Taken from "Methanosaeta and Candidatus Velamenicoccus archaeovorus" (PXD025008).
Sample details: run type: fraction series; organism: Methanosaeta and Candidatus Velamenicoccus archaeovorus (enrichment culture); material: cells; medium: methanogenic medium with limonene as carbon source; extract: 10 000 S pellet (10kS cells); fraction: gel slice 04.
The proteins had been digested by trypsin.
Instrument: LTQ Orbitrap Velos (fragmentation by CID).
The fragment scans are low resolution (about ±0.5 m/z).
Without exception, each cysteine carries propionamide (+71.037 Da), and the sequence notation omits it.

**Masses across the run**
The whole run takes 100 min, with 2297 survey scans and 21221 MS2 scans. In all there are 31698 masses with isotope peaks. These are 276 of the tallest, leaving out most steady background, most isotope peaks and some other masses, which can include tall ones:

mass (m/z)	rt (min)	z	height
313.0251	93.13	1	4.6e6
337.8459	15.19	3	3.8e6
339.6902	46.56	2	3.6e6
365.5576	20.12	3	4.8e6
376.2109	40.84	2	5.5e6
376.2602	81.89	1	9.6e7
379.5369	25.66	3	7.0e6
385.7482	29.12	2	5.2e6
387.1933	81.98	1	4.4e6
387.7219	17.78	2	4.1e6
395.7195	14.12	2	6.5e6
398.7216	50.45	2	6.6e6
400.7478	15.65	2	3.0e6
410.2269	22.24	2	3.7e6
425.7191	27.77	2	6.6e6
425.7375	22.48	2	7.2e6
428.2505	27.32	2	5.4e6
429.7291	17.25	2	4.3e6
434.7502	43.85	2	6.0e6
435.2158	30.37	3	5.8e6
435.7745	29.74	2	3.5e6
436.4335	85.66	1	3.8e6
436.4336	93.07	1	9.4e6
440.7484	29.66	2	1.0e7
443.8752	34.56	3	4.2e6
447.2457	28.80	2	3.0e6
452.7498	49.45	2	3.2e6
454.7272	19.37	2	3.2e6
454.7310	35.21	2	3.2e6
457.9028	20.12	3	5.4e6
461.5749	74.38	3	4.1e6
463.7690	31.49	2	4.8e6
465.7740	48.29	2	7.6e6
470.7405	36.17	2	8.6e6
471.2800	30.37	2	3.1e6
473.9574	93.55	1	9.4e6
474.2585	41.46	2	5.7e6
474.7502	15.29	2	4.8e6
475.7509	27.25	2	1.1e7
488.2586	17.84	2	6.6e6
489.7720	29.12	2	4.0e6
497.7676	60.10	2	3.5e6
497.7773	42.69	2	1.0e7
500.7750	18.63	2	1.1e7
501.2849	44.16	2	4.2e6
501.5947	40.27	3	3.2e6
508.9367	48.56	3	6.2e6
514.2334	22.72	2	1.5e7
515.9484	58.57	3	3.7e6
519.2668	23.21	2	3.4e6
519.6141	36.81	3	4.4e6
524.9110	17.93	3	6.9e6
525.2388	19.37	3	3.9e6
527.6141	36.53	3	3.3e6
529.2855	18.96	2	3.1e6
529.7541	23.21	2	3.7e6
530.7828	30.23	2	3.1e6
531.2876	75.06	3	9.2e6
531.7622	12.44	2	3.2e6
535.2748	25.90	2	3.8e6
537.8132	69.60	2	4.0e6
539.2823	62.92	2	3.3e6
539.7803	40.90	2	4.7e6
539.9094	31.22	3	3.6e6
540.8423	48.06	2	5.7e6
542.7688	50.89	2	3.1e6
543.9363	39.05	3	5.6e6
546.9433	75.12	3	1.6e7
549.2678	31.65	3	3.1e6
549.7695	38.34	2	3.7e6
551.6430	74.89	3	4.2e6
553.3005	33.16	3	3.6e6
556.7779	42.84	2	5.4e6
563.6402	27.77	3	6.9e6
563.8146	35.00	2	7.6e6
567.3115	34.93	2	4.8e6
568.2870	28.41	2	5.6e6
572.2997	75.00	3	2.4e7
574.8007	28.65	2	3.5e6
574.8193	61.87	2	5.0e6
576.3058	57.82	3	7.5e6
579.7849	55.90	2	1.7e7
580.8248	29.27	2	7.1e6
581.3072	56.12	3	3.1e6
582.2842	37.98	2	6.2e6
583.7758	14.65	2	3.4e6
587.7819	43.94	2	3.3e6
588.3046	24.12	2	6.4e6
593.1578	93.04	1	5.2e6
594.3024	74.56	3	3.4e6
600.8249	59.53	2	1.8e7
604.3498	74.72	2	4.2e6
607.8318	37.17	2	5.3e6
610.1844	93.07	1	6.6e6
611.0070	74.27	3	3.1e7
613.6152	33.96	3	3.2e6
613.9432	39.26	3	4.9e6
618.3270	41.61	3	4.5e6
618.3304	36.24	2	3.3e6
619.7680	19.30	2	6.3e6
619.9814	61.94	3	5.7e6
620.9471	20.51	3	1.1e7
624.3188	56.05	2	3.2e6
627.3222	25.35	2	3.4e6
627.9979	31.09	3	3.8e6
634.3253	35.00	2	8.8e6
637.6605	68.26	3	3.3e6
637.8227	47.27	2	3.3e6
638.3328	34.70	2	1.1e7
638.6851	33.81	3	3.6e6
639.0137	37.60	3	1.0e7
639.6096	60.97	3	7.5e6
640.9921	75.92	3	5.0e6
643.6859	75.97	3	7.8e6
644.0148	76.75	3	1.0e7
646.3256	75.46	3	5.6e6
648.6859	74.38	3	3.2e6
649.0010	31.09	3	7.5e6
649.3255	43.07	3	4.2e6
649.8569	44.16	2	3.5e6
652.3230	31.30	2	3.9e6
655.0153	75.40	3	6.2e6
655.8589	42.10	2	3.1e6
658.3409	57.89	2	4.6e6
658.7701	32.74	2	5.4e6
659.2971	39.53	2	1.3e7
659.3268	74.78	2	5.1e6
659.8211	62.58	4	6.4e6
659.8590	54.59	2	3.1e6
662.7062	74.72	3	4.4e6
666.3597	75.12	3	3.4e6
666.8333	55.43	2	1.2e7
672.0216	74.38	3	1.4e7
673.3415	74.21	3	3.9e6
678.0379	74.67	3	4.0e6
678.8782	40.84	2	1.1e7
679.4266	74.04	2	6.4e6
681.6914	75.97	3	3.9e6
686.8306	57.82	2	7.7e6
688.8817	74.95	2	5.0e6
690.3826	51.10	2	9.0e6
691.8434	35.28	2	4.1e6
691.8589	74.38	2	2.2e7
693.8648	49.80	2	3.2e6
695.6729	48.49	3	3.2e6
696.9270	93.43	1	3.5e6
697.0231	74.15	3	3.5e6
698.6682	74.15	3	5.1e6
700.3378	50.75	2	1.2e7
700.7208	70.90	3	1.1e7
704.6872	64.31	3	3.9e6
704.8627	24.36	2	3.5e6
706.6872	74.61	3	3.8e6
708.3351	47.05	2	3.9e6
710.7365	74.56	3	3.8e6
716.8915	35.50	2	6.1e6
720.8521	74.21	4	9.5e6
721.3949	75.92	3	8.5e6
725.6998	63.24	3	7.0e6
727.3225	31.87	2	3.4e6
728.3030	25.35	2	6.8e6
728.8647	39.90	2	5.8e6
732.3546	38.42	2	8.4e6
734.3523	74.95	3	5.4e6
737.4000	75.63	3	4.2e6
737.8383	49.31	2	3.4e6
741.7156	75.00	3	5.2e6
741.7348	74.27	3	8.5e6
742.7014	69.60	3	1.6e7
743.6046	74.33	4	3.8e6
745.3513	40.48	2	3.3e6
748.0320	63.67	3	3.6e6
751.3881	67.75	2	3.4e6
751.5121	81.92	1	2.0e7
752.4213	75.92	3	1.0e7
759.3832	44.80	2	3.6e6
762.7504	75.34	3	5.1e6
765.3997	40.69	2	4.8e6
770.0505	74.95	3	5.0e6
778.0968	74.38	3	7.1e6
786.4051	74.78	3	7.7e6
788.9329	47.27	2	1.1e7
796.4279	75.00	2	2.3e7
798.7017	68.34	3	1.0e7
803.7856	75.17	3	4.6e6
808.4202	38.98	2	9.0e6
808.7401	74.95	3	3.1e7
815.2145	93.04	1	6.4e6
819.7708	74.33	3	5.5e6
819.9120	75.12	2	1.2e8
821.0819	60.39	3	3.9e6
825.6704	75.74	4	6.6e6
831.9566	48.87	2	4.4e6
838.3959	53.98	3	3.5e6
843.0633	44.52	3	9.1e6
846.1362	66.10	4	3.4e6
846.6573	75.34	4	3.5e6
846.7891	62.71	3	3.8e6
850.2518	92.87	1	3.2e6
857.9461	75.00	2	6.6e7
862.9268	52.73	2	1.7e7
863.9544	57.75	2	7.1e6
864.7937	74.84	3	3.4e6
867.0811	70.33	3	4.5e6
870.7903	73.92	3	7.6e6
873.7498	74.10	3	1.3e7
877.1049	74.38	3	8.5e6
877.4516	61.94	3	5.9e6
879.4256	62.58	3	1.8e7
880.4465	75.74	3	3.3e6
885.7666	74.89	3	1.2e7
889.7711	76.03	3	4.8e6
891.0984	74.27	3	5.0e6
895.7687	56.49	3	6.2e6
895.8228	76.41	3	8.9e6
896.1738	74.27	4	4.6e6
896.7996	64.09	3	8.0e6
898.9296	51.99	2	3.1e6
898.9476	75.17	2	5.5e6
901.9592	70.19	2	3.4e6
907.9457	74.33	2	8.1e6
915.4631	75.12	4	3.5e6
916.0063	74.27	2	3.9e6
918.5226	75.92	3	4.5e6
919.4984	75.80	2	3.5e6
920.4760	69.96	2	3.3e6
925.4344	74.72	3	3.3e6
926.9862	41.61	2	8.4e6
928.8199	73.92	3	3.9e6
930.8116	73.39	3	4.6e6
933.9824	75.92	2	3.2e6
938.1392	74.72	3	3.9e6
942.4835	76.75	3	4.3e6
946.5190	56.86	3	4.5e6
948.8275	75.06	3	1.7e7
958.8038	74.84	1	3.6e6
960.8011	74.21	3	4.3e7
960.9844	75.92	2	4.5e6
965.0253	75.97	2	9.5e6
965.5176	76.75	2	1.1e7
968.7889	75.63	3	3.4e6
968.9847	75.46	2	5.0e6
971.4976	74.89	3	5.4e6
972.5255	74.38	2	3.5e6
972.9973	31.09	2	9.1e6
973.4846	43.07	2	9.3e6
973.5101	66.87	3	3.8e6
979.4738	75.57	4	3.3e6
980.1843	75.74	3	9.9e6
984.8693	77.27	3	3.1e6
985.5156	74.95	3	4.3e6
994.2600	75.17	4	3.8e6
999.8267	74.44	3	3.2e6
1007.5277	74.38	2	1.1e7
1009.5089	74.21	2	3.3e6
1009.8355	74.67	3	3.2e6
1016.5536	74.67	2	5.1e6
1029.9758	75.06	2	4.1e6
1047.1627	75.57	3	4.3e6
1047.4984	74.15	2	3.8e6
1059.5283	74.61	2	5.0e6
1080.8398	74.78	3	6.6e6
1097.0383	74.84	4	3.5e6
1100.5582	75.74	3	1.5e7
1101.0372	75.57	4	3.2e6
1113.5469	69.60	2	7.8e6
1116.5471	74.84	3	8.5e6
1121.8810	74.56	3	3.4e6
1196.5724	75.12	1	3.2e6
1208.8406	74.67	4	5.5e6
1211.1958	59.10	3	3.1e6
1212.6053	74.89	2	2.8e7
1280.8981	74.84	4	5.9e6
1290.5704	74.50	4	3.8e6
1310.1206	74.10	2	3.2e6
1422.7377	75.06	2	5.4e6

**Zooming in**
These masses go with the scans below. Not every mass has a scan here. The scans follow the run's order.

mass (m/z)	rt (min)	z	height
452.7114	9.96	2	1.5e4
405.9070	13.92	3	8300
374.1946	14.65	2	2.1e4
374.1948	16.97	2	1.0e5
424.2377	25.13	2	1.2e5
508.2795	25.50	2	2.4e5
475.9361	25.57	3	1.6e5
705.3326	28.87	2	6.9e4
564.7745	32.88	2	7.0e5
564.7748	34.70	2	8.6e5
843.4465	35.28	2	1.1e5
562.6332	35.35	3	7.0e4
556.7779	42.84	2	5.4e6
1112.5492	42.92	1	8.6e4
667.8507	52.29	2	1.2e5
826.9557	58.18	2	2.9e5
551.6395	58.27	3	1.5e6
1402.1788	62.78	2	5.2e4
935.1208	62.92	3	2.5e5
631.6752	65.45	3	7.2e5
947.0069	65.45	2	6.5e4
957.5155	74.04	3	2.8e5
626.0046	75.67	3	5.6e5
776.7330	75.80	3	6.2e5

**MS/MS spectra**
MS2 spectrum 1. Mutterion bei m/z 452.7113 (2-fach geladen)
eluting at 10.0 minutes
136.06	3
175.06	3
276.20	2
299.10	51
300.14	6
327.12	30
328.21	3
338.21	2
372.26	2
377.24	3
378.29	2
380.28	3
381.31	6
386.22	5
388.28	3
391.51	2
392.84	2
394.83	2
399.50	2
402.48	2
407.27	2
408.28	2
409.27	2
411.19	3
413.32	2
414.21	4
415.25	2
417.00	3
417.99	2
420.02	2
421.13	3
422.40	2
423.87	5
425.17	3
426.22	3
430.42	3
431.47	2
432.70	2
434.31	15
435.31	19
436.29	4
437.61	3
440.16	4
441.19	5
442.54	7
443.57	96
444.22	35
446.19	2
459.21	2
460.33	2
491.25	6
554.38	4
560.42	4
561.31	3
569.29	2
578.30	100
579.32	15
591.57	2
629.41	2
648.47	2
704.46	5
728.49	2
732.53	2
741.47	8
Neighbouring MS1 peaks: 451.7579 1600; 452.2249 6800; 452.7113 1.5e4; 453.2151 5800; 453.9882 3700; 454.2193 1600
Matched peaks:
y1: 175.06
y2: 276.20
y3: 377.24
y4: 491.25
y5: 578.30
y6: 741.47
b2: 327.12
b3: 414.21
a2: 299.10
a3: 386.22
p-18^2: 443.57
y5+i: 579.32
Sequence: YYSNTTR 0.99

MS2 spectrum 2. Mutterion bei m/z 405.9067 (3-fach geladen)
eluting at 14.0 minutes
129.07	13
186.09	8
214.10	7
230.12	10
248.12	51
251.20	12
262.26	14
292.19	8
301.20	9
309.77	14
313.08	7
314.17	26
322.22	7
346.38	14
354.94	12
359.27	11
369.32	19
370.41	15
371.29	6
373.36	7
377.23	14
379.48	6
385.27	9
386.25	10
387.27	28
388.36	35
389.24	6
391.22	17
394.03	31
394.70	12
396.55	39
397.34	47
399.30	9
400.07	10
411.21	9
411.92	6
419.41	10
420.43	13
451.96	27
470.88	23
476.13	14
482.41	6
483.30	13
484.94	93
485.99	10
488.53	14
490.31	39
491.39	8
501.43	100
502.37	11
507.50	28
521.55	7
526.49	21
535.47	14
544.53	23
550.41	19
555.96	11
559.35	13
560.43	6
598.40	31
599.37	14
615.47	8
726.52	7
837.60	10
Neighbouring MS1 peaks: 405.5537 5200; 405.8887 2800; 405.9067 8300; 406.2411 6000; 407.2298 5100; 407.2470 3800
Matched peaks:
y2: 248.12
y3: 377.23
y4: 490.31
y5^2: 309.77
b3: 369.32
b4: 483.30
b5: 598.40
b6: 726.52
b7^2: 420.43
b8^2: 484.94
b9^2: 535.47
y2-18: 230.12
y3-18: 359.27
y9-18^2: 521.55
b6-18^2: 354.94
b9-18^2: 526.49
a1 or y1-18: 129.07
p-18^3: 400.07
y4+i: 491.39
b5+i: 599.37
Sequence: RLVNDKIETK 0.99

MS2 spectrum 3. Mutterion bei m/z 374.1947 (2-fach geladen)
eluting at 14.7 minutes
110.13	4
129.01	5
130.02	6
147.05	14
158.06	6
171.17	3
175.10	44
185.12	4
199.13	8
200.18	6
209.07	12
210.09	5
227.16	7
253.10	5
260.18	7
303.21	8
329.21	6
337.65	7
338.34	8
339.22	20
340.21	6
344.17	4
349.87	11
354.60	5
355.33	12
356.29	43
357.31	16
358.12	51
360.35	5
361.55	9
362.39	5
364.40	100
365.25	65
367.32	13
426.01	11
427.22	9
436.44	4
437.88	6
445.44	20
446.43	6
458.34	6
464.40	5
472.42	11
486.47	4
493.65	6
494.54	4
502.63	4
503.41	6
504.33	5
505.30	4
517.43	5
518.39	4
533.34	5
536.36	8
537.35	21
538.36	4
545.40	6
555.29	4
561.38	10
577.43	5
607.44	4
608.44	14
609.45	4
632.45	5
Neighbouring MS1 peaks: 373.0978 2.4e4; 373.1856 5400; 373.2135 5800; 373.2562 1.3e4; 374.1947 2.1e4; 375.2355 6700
Matched peaks: none
Sequence: no peptide assigned

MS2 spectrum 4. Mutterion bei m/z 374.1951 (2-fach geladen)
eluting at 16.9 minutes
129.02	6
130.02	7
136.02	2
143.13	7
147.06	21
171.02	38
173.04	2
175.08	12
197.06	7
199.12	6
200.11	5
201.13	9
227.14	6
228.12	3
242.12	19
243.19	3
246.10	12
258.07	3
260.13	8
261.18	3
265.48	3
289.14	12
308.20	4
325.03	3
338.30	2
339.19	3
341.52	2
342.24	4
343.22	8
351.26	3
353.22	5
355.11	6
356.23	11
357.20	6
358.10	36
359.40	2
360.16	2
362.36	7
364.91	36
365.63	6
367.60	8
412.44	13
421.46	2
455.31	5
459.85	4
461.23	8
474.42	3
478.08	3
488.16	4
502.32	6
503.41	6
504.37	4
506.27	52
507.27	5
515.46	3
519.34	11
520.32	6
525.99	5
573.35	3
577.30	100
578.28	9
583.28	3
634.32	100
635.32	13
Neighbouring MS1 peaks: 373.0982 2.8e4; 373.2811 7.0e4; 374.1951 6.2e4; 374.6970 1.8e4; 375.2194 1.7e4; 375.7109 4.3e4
Matched peaks:
y1: 175.08
y2: 246.10
y4: 506.27
y5: 577.30
y5^2: 289.14
y6: 634.32
b2: 171.02
b3: 242.12
y3-17: 360.16
y4-18: 488.16
b4-18: 353.22
a2: 143.13
p-18^2: 364.91
y4+i: 507.27
y5+i: 578.28
y6+i: 635.32
Sequence: LGAEMAR 0.75

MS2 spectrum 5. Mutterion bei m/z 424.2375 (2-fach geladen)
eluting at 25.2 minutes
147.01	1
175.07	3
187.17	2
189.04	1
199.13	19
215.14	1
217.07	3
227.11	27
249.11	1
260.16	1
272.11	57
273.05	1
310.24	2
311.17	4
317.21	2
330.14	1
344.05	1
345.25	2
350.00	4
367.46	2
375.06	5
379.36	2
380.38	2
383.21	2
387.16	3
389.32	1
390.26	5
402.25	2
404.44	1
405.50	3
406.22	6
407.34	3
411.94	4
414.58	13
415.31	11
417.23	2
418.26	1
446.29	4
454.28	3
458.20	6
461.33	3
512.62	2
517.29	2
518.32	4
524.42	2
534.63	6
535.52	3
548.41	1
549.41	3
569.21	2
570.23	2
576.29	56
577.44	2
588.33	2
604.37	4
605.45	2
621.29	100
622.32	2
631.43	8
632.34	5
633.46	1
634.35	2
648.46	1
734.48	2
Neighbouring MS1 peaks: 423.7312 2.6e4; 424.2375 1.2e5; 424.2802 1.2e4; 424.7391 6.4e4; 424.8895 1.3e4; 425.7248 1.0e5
Matched peaks:
y1: 175.07
y2: 272.11
y3: 387.16
y4: 458.20
y5: 621.29
y5^2: 311.17
b2: 227.11
b3: 390.26
b4: 461.33
b5: 576.29
a2: 199.13
p-18^2: 415.31
b5+i: 577.44
y5+i: 622.32
Sequence: IIYADPR 0.99

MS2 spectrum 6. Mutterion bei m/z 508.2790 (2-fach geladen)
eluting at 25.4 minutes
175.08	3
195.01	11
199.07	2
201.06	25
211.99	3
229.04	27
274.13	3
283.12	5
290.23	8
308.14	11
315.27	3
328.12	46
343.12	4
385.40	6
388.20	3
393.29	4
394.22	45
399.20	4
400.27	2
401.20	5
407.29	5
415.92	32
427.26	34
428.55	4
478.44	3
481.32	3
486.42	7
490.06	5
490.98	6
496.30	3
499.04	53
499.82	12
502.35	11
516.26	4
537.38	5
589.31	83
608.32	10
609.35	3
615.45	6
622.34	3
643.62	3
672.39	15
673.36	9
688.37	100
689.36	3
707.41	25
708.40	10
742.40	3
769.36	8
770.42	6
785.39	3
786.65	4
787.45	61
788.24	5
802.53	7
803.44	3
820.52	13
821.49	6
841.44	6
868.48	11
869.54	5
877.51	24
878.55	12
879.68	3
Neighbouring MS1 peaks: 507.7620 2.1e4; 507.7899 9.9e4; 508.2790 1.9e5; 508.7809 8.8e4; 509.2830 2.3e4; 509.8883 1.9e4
Matched peaks:
y1: 175.08
y2: 274.13
y3: 388.20
y4: 502.35
y5: 589.31
y6: 688.37
y7: 787.45
y7^2: 394.22
b2: 229.04
b3: 328.12
b4: 427.26
b7: 742.40
b8: 841.44
y7-18: 769.36
b5-18: 496.30
a2: 201.06
p-18^2: 499.04
y6+i: 689.36
Sequence: DIVVSNNVR 0.99

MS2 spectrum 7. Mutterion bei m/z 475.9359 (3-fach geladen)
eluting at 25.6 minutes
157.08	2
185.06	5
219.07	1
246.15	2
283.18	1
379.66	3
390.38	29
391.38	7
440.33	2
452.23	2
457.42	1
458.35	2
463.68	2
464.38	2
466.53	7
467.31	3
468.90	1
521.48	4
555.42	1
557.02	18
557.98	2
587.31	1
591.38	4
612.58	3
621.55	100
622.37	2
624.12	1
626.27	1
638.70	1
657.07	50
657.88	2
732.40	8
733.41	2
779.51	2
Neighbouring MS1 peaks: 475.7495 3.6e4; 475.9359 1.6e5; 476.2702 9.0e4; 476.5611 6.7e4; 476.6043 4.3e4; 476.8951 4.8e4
Matched peaks:
y2: 246.15
y10^2: 521.48
y11^2: 557.02
y12^2: 621.55
y13^2: 657.07
b2: 185.06
a2: 157.08
Sequence: IAEAAVVGKPDEVK 0.99

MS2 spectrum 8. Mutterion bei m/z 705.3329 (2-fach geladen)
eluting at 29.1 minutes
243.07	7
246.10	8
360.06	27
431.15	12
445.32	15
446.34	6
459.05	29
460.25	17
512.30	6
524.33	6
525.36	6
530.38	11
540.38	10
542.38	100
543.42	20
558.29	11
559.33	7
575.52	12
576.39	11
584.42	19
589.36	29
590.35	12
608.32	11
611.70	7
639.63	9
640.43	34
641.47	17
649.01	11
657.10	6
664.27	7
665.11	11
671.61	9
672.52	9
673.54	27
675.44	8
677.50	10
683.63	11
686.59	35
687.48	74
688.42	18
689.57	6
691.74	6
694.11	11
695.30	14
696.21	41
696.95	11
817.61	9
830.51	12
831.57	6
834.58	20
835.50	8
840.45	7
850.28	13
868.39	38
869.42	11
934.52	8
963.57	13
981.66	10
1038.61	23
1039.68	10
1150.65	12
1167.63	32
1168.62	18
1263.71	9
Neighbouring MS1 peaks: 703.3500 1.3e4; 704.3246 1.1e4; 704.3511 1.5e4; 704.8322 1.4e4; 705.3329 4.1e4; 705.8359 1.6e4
Matched peaks:
y4: 445.32
y5: 542.38
y7: 834.58
y8: 981.66
y9: 1038.61
y10: 1167.63
y10^2: 584.42
y11^2: 649.01
b2: 243.07
b7: 868.39
b11: 1263.71
y5-18: 524.33
y5-17: 525.36
y8-18: 963.57
b5-18: 558.29
a7: 840.45
b10 or y10-17: 1150.65
p-18^2: 696.21
y4+i: 446.34
y5+i: 543.42
y7+i: 835.50
b7+i: 869.42
y9+i: 1039.68
y10+i: 1168.62
Sequence: IEEGM(ox)EYPGQIK 0.99

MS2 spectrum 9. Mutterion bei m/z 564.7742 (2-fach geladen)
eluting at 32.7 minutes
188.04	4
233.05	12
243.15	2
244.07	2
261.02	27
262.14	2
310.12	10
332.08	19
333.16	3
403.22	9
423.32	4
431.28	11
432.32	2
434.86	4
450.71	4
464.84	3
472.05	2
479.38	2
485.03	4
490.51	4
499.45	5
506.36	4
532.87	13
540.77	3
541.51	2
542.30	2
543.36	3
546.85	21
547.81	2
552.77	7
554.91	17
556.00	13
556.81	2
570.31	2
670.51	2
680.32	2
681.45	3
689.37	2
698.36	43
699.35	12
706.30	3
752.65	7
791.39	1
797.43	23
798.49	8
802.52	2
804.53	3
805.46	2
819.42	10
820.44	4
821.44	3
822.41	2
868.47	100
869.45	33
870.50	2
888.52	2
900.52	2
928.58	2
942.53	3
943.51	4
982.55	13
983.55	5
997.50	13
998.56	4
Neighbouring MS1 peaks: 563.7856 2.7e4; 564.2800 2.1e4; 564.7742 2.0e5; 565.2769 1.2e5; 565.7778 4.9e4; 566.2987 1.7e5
Matched peaks:
y2: 310.12
y3: 423.32
y4: 570.31
y5: 698.36
y6: 797.43
y7: 868.47
y7^2: 434.86
y8: 997.50
y8^2: 499.45
b2: 261.02
b3: 332.08
b4: 431.28
b6: 706.30
b7: 819.42
b8: 982.55
y5-17: 681.45
b5-17: 542.30
a2: 233.05
a4: 403.22
b4+i: 432.32
y5+i: 699.35
y6+i: 798.49
b7+i: 820.44
y7+i: 869.45
b8+i: 983.55
y8+i: 998.56
Sequence: MEAVQM(ox)LYK 0.99

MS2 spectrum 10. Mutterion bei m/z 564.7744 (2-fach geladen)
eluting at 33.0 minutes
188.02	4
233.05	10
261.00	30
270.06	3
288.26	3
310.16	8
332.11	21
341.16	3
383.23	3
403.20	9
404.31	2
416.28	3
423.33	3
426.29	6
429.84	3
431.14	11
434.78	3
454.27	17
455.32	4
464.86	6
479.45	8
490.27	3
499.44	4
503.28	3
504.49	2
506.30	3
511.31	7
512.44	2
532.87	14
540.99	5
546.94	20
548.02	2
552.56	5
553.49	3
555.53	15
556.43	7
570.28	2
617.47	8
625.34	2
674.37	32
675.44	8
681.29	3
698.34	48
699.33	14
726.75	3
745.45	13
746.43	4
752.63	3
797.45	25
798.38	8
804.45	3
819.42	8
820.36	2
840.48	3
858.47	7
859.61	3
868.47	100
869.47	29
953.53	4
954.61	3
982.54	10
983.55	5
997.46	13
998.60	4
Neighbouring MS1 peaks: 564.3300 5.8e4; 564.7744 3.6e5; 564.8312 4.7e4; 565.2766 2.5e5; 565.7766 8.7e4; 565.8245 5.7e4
Same precursor as scan 9 and at about the same time. The peaks in common include scan 9's y2, y3, y4, y5, y6, y7, y7^2 and y8.
Matched peaks:
y2: 310.16
y3: 423.33
y4: 570.28
y5: 698.34
y6: 797.45
y7: 868.47
y7^2: 434.78
y8: 997.46
b2: 261.00
b3: 332.11
b4: 431.14
b7: 819.42
b8: 982.54
y5-17: 681.29
a2: 233.05
a4: 403.20
p-18^2: 555.53
y5+i: 699.33
y6+i: 798.38
b7+i: 820.36
y7+i: 869.47
b8+i: 983.55
y8+i: 998.60
Sequence: MEAVQM(ox)LYK 0.99

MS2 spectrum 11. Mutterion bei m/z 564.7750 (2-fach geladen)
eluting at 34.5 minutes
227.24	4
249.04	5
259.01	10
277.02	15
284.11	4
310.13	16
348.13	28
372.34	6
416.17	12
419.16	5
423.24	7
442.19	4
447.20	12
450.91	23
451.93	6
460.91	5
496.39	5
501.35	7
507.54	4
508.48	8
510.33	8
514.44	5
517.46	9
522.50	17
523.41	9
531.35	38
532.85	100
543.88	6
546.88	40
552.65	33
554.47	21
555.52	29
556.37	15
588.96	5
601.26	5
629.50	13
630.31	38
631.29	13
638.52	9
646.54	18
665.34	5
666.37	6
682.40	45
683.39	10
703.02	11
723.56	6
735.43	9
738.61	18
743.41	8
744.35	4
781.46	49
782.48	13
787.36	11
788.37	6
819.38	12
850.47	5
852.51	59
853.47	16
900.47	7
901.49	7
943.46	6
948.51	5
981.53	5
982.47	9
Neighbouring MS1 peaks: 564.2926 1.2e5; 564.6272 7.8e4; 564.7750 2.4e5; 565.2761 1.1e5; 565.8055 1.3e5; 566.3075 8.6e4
Same precursor as scan 10. A modification may sit on another residue here, which would move the fragments between the two sites. Recurring here: that scan's b7, b8, y2 and y3.
Matched peaks:
y2: 310.13
y3: 423.24
y5: 682.40
y6: 781.46
y7: 852.51
y8: 981.53
b2: 277.02
b3: 348.13
b4: 447.20
b7: 819.38
b8: 982.47
y5-17: 665.34
b2-18: 259.01
a2: 249.04
a4: 419.16
y5+i: 683.39
y6+i: 782.48
y7+i: 853.47
Sequence: M(ox)EAVQMLYK 0.99

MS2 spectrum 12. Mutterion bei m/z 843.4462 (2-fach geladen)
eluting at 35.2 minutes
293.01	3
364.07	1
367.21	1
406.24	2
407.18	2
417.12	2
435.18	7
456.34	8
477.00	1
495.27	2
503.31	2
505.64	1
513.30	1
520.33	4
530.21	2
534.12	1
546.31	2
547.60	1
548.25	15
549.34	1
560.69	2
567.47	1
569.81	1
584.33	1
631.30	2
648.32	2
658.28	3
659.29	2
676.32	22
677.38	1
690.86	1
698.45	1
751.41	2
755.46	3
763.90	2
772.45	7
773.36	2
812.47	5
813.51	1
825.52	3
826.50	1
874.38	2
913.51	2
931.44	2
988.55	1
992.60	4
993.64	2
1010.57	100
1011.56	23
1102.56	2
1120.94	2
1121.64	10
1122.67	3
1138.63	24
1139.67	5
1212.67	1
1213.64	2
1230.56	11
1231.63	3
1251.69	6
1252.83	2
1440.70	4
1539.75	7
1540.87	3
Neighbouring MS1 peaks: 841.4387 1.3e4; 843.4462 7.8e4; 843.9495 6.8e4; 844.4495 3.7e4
Matched peaks:
y4: 456.34
y5: 584.33
y6: 698.45
y8: 812.47
y10: 1010.57
y11: 1138.63
y12: 1251.69
y14^2: 772.45
b4: 435.18
b5: 548.25
b6: 676.32
b8: 874.38
b9: 931.44
b12: 1230.56
b14: 1440.70
b15: 1539.75
y10-18: 992.60
y11-17: 1121.64
b5-18: 530.21
b6-18: 658.28
a5: 520.33
b5+i: 549.34
b6+i: 677.38
y8+i: 813.51
y10-18+i: 993.64
y10+i: 1011.56
y11-17+i: 1122.67
y11+i: 1139.67
b12+i: 1231.63
y12+i: 1252.83
b15+i: 1540.87
Sequence: AAYEIQPTGGNQPIVK 0.99

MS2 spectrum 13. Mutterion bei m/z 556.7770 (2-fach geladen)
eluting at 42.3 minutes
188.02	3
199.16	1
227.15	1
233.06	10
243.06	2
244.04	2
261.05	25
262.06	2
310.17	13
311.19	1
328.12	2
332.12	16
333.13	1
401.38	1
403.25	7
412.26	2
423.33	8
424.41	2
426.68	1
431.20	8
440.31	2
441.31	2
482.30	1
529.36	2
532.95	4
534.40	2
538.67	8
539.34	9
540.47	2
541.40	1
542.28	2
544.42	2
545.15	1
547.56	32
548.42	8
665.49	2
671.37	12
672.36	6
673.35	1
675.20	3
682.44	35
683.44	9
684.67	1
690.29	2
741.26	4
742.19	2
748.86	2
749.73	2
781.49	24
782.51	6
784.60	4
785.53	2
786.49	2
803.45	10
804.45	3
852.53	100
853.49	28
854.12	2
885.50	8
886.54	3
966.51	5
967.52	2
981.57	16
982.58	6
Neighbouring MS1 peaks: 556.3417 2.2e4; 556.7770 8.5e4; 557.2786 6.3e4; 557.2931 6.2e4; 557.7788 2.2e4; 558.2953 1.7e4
Against scan 9, the neutral mass is about 15.99 Da lighter. Shared peaks include that scan's b2, b3, b4, y2 and y3. Shifted by that mass: scan 9's b7 to 803.45, b8 to 966.51, y5 to 682.44, y6 to 781.49, y7 to 852.53.
Matched peaks:
y2: 310.17
y3: 423.33
y5: 682.44
y6: 781.49
y7: 852.53
y8: 981.57
b2: 261.05
b3: 332.12
b4: 431.20
b7: 803.45
b8: 966.51
a2: 233.06
a4: 403.25
p-18^2: 547.56
y3+i: 424.41
y5+i: 683.44
y6+i: 782.51
b7+i: 804.45
y7+i: 853.49
b8+i: 967.52
y8+i: 982.58
Sequence: MEAVQMLYK 0.99

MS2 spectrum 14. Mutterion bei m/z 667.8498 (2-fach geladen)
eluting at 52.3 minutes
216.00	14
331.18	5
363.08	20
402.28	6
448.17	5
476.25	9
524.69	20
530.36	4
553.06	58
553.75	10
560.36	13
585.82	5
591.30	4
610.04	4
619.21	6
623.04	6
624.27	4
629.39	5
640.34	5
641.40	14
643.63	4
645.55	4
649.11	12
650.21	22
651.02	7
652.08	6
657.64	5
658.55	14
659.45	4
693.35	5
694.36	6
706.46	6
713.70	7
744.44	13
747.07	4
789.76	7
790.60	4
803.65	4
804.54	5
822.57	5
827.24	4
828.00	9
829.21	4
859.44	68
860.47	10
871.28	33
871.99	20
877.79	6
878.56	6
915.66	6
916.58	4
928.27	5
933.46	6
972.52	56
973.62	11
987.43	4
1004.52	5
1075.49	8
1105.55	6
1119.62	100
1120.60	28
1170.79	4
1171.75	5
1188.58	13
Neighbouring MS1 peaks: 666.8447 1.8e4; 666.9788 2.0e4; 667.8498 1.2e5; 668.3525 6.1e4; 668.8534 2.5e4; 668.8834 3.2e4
Matched peaks:
y3: 331.18
y4: 402.28
y6: 629.39
y7: 744.44
y8: 859.44
y9: 972.52
y10: 1119.62
y10^2: 560.36
b2: 216.00
b3: 363.08
b4: 476.25
b5: 591.30
b8: 933.46
b9: 1004.52
b10: 1075.49
b11: 1188.58
b9-17: 987.43
a4: 448.17
y8+i: 860.47
y9+i: 973.62
y10+i: 1120.60
Sequence: SQFIDDNLAALK 0.99

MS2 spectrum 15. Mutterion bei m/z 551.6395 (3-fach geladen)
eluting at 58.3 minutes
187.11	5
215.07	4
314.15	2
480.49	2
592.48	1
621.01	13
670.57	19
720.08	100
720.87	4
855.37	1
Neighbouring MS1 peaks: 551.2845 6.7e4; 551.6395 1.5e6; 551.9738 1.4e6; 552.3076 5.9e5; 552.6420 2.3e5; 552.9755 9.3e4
Matched peaks:
y11^2: 621.01
y12^2: 670.57
y13^2: 720.08
b2: 215.07
b3: 314.15
a2: 187.11
Sequence: TIVVGLDMAHEVLQK 0.90

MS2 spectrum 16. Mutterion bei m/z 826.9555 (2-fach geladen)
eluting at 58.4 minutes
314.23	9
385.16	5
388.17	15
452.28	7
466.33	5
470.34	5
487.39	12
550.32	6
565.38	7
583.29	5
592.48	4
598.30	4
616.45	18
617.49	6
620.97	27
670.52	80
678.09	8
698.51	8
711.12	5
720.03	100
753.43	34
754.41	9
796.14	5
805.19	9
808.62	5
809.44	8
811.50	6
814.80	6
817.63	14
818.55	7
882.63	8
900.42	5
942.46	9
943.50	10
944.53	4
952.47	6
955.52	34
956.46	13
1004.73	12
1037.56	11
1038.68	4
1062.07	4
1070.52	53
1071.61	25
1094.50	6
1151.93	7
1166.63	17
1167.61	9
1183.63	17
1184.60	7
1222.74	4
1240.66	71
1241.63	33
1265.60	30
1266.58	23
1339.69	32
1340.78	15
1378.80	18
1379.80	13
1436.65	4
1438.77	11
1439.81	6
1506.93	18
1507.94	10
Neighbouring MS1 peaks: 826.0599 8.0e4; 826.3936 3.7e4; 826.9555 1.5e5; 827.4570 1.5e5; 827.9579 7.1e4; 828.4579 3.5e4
The same neutral mass as scan 15, in a different charge state and at about the same time. The peaks in common include scan 15's b3, y11^2, y12^2 and y13^2.
Matched peaks:
y3: 388.17
y4: 487.39
y5: 616.45
y6: 753.43
y8: 955.52
y9: 1070.52
y10: 1183.63
y10^2: 592.48
y11: 1240.66
y11^2: 620.97
y12: 1339.69
y12^2: 670.52
y13: 1438.77
y13^2: 720.03
b3: 314.23
b7: 698.51
b9: 900.42
b10: 1037.56
b11: 1166.63
b12: 1265.60
b13: 1378.80
b14: 1506.93
y5-18: 598.30
y11-18: 1222.74
b5-18: 452.28
b6-18: 565.38
b8-18: 811.50
b9-18: 882.63
a4: 385.16
y5+i: 617.49
y6+i: 754.41
y8+i: 956.46
b10+i: 1038.68
y9+i: 1071.61
b11+i: 1167.61
y10+i: 1184.60
y11+i: 1241.63
b12+i: 1266.58
y12+i: 1340.78
b13+i: 1379.80
y13+i: 1439.81
b14+i: 1507.94
Sequence: TIVVGLDMAHEVLQK 0.99

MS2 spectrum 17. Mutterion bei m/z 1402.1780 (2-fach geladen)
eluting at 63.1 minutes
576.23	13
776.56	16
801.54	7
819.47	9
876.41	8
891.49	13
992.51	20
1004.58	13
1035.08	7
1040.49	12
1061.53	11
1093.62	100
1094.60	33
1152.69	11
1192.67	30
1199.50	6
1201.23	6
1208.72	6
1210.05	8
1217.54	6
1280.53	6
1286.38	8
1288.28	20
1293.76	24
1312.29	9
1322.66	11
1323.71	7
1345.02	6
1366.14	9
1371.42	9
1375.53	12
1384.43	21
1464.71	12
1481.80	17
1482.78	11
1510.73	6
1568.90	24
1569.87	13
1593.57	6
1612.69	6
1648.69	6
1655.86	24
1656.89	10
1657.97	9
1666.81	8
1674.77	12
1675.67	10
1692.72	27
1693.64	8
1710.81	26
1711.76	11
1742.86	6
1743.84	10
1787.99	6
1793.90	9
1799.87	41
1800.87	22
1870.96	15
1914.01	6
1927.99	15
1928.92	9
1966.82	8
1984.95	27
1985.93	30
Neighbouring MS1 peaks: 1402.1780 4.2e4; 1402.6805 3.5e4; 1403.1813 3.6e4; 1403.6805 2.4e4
Matched peaks:
y5: 576.23
y7: 776.56
y8: 891.49
y9: 992.51
y10: 1093.62
y11: 1192.67
y12: 1293.76
y14: 1481.80
y15: 1568.90
y16: 1655.86
y17: 1742.86
y18: 1799.87
y19: 1870.96
y20: 1927.99
y21: 1984.95
y24^2: 1152.69
y25^2: 1210.05
y27^2: 1288.28
y28^2: 1345.02
b8: 819.47
b9: 876.41
b11: 1004.58
b12: 1061.53
b15: 1322.66
b17: 1510.73
b19: 1710.81
y14-17: 1464.71
y25-18^2: 1201.23
b8-18: 801.54
b14-18: 1217.54
b19-18: 1692.72
b20-18: 1793.90
y10+i: 1094.60
b15+i: 1323.71
y14+i: 1482.78
y15+i: 1569.87
y16+i: 1656.89
b19-18+i: 1693.64
b19+i: 1711.76
y18+i: 1800.87
y20+i: 1928.92
y21+i: 1985.93
Sequence: DIGVDFATGGAGSSSSTTVTTDSITQSLK 0.99

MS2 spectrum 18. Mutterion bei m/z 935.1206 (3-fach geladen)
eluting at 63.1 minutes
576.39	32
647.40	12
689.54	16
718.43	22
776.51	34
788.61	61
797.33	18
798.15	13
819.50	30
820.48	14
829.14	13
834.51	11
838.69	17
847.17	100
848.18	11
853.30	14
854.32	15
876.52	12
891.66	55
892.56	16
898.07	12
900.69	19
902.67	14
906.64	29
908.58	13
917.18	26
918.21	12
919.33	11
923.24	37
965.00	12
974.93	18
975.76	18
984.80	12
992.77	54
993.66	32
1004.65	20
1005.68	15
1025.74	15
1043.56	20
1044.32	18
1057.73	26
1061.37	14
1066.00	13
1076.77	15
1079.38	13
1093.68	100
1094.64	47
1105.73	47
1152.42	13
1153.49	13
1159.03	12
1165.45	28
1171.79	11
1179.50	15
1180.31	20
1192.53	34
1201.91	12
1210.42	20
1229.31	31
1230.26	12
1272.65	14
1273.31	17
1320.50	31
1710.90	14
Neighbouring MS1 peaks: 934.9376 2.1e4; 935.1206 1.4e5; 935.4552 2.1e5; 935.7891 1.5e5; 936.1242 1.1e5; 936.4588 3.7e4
Same neutral mass as scan 17, in a different charge state and at about the same time. The peaks in common include that scan's b11, b19, y5, y7, y8, y9, y10 and y25^2.
Matched peaks:
y5: 576.39
y6: 689.54
y7: 776.51
y8: 891.66
y9: 992.77
y10: 1093.68
y18^2: 900.69
y23^2: 1079.38
y25^2: 1210.42
b6: 647.40
b7: 718.43
b8: 819.50
b9: 876.52
b11: 1004.65
b19: 1710.90
b20^2: 906.64
b25^2: 1165.45
b26^2: 1229.31
b27^2: 1272.65
b19-18^2: 847.17
b24-18^2: 1105.73
b28-18^2: 1320.50
b12-18 or y22^2: 1043.56
b8+i: 820.48
y8+i: 892.56
y9+i: 993.66
b11+i: 1005.68
y10+i: 1094.64
Sequence: DIGVDFATGGAGSSSSTTVTTDSITQSLK 0.99

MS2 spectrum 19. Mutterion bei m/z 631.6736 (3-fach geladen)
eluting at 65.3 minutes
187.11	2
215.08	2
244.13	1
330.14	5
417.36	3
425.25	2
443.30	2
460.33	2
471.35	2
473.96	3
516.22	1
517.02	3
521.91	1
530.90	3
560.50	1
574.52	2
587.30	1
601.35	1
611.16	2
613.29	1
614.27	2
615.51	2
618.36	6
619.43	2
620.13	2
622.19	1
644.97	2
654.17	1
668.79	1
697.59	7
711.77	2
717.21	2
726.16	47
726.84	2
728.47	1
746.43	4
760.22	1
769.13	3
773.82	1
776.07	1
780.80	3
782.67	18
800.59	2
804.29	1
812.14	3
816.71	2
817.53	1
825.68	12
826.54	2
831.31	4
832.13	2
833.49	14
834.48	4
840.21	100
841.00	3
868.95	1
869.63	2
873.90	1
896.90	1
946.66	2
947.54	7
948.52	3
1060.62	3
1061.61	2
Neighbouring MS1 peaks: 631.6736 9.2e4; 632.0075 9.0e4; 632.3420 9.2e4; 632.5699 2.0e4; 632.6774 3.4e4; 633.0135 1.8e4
Matched peaks:
y5: 618.36
y6: 746.43
y7: 833.49
y7^2: 417.36
y8: 946.66
y8^2: 473.96
y12^2: 697.59
y13^2: 726.16
y14^2: 782.67
y15^2: 840.21
b2: 215.08
b3: 330.14
b4: 443.30
b9: 947.54
b10: 1060.62
b10^2: 530.90
b14^2: 769.13
b15^2: 825.68
a2: 187.11
y5+i: 619.43
y7+i: 834.48
b9+i: 948.52
b10+i: 1061.61
Sequence: TLDLGGDKFISQFNLPK 0.99

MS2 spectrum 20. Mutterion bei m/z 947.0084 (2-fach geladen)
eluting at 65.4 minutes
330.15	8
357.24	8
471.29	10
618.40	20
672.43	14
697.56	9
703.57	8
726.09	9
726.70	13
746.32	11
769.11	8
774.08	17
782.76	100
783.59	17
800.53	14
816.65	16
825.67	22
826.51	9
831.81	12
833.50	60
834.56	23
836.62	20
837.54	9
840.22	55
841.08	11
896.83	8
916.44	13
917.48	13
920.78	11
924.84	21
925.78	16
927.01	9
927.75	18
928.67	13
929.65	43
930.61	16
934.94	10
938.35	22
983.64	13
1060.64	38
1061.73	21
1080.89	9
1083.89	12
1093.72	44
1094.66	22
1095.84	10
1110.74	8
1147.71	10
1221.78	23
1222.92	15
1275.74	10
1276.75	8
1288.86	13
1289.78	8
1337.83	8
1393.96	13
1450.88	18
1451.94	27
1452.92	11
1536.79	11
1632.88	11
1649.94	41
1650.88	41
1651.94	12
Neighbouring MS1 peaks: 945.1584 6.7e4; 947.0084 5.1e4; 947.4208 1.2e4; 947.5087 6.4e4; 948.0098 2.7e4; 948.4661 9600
The same neutral mass as scan 19, in a different charge state and at about the same time. Recurring here: scan 19's b14^2, b15^2, y5, y7, y12^2, y13^2, y14^2 and y15^2.
Matched peaks:
y3: 357.24
y4: 471.29
y5: 618.40
y7: 833.50
y9: 1093.72
y10: 1221.78
y12: 1393.96
y12^2: 697.56
y13: 1450.88
y13^2: 726.09
y14^2: 782.76
y15^2: 840.22
y16^2: 896.83
b3: 330.15
b7: 672.43
b8: 800.53
b10: 1060.64
b11: 1147.71
b12: 1275.74
b14: 1536.79
b14^2: 769.11
b15: 1649.94
b15^2: 825.67
b15-17: 1632.88
y8-17 or b9-18: 929.65
p-18^2: 938.35
y7+i: 834.56
b10+i: 1061.73
y9+i: 1094.66
y10+i: 1222.92
b12+i: 1276.75
b15+i: 1650.88
Sequence: TLDLGGDKFISQFNLPK 0.99

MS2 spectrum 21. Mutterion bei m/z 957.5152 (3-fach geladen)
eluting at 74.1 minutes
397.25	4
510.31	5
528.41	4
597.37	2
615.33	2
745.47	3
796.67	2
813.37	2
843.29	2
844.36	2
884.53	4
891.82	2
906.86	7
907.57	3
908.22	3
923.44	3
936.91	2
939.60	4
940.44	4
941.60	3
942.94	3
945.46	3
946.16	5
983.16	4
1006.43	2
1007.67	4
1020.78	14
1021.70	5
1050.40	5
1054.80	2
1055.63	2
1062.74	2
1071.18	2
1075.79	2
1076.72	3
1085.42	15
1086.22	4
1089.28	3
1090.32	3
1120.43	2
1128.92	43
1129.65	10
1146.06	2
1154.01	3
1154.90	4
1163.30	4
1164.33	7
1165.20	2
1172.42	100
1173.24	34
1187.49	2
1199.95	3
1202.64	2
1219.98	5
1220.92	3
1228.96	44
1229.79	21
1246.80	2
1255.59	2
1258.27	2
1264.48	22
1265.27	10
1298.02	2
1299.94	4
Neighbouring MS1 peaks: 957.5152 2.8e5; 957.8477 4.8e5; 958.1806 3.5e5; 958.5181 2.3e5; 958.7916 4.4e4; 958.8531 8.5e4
Matched peaks:
y10: 1054.80
y19^2: 1020.78
y20^2: 1085.42
y21^2: 1128.92
y22^2: 1172.42
y23^2: 1228.96
y24^2: 1264.48
y25^2: 1299.94
b7: 528.41
b8: 615.33
b11: 945.46
b6-18: 397.25
b7-18: 510.31
b8-18: 597.37
Sequence: AGGSAALSSENIQEAAVLFLAENKPALAK 0.90

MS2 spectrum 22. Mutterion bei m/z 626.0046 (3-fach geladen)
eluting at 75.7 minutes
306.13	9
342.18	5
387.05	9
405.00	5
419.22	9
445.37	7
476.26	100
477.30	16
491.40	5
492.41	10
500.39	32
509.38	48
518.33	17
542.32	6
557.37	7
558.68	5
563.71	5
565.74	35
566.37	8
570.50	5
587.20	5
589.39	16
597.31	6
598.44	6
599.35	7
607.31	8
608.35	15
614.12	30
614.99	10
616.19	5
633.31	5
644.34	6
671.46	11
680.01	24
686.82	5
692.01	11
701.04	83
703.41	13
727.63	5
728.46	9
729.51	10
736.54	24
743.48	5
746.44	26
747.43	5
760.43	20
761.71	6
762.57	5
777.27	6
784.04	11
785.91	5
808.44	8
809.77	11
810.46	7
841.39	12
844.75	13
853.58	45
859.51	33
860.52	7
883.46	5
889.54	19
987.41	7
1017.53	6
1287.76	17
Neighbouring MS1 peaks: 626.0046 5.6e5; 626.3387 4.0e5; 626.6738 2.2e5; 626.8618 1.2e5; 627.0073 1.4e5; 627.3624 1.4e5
Matched peaks:
y2: 306.13
y3: 419.22
y4: 476.26
y5: 589.39
y6: 703.41
y7: 760.43
y8: 889.54
y8^2: 445.37
y9: 1017.53
y9^2: 509.38
y10^2: 565.74
y12^2: 680.01
y13^2: 736.54
y14^2: 809.77
y15^2: 853.58
b5: 518.33
b6: 633.31
b7: 746.44
b8: 859.51
b12: 1287.76
b12^2: 644.34
b13^2: 701.04
b14^2: 729.51
b15^2: 785.91
y7-17: 743.48
b7-18: 728.46
b13-18^2: 692.01
b5-18 or y9-18^2: 500.39
y4+i: 477.30
b7+i: 747.43
b8+i: 860.52
Sequence: GLSFLDLIQEGNIGLMR 0.99

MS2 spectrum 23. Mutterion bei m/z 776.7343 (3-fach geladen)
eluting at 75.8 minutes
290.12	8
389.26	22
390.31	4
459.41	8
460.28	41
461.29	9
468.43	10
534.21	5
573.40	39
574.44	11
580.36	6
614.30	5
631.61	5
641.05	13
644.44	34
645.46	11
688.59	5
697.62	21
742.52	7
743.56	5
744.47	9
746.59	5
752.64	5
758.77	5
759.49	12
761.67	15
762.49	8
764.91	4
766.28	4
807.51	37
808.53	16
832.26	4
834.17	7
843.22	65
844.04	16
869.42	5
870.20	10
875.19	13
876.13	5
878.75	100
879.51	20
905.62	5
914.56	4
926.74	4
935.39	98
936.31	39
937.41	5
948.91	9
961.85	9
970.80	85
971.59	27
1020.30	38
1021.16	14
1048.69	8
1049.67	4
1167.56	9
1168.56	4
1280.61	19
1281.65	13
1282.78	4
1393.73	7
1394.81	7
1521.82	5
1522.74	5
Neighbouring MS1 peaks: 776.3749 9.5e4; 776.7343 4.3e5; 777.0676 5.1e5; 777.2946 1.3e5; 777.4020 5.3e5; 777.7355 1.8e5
Matched peaks:
y2: 290.12
y3: 389.26
y4: 460.28
y5: 573.40
y6: 644.44
y7: 807.51
y8^2: 468.43
y9: 1048.69
y13^2: 746.59
y16^2: 875.19
y17^2: 948.91
b5: 580.36
b11: 1167.56
b12: 1280.61
b12^2: 641.05
b13: 1393.73
b13^2: 697.62
b14: 1521.82
b14^2: 761.67
b15^2: 843.22
b16^2: 878.75
b18^2: 970.80
b19^2: 1020.30
b13-18^2: 688.59
b15-18^2: 834.17
b16-18^2: 869.42
b17^2 or y8: 935.39
y3+i: 390.31
y4+i: 461.29
y5+i: 574.44
y6+i: 645.46
y7+i: 808.53
y9+i: 1049.67
b11+i: 1168.56
b12+i: 1281.65
b13+i: 1394.81
b14+i: 1522.74
Sequence: EVGFFSIGTNDLIQYALAVDR 0.99

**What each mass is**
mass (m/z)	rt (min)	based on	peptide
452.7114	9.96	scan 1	YYSNTTR
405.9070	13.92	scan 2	RLVNDKIETK
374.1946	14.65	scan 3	unlabelled
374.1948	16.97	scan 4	LGAEMAR (uncertain)
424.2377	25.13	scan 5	IIYADPR
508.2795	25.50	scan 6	DIVVSNNVR
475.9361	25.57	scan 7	IAEAAVVGKPDEVK
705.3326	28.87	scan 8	IEEGM(ox)EYPGQIK
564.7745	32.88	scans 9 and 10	MEAVQM(ox)LYK
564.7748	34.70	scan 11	M(ox)EAVQMLYK
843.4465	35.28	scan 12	AAYEIQPTGGNQPIVK
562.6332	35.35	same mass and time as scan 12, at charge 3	AAYEIQPTGGNQPIVK
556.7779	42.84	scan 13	MEAVQMLYK
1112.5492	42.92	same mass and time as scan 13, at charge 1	MEAVQMLYK
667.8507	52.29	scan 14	SQFIDDNLAALK
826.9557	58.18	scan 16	TIVVGLDMAHEVLQK
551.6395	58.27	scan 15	TIVVGLDMAHEVLQK
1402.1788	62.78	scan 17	DIGVDFATGGAGSSSSTTVTTDSITQSLK
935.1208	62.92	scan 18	DIGVDFATGGAGSSSSTTVTTDSITQSLK
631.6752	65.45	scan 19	TLDLGGDKFISQFNLPK
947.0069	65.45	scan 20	TLDLGGDKFISQFNLPK
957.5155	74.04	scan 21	AGGSAALSSENIQEAAVLFLAENKPALAK
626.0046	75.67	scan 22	GLSFLDLIQEGNIGLMR
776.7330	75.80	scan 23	EVGFFSIGTNDLIQYALAVDR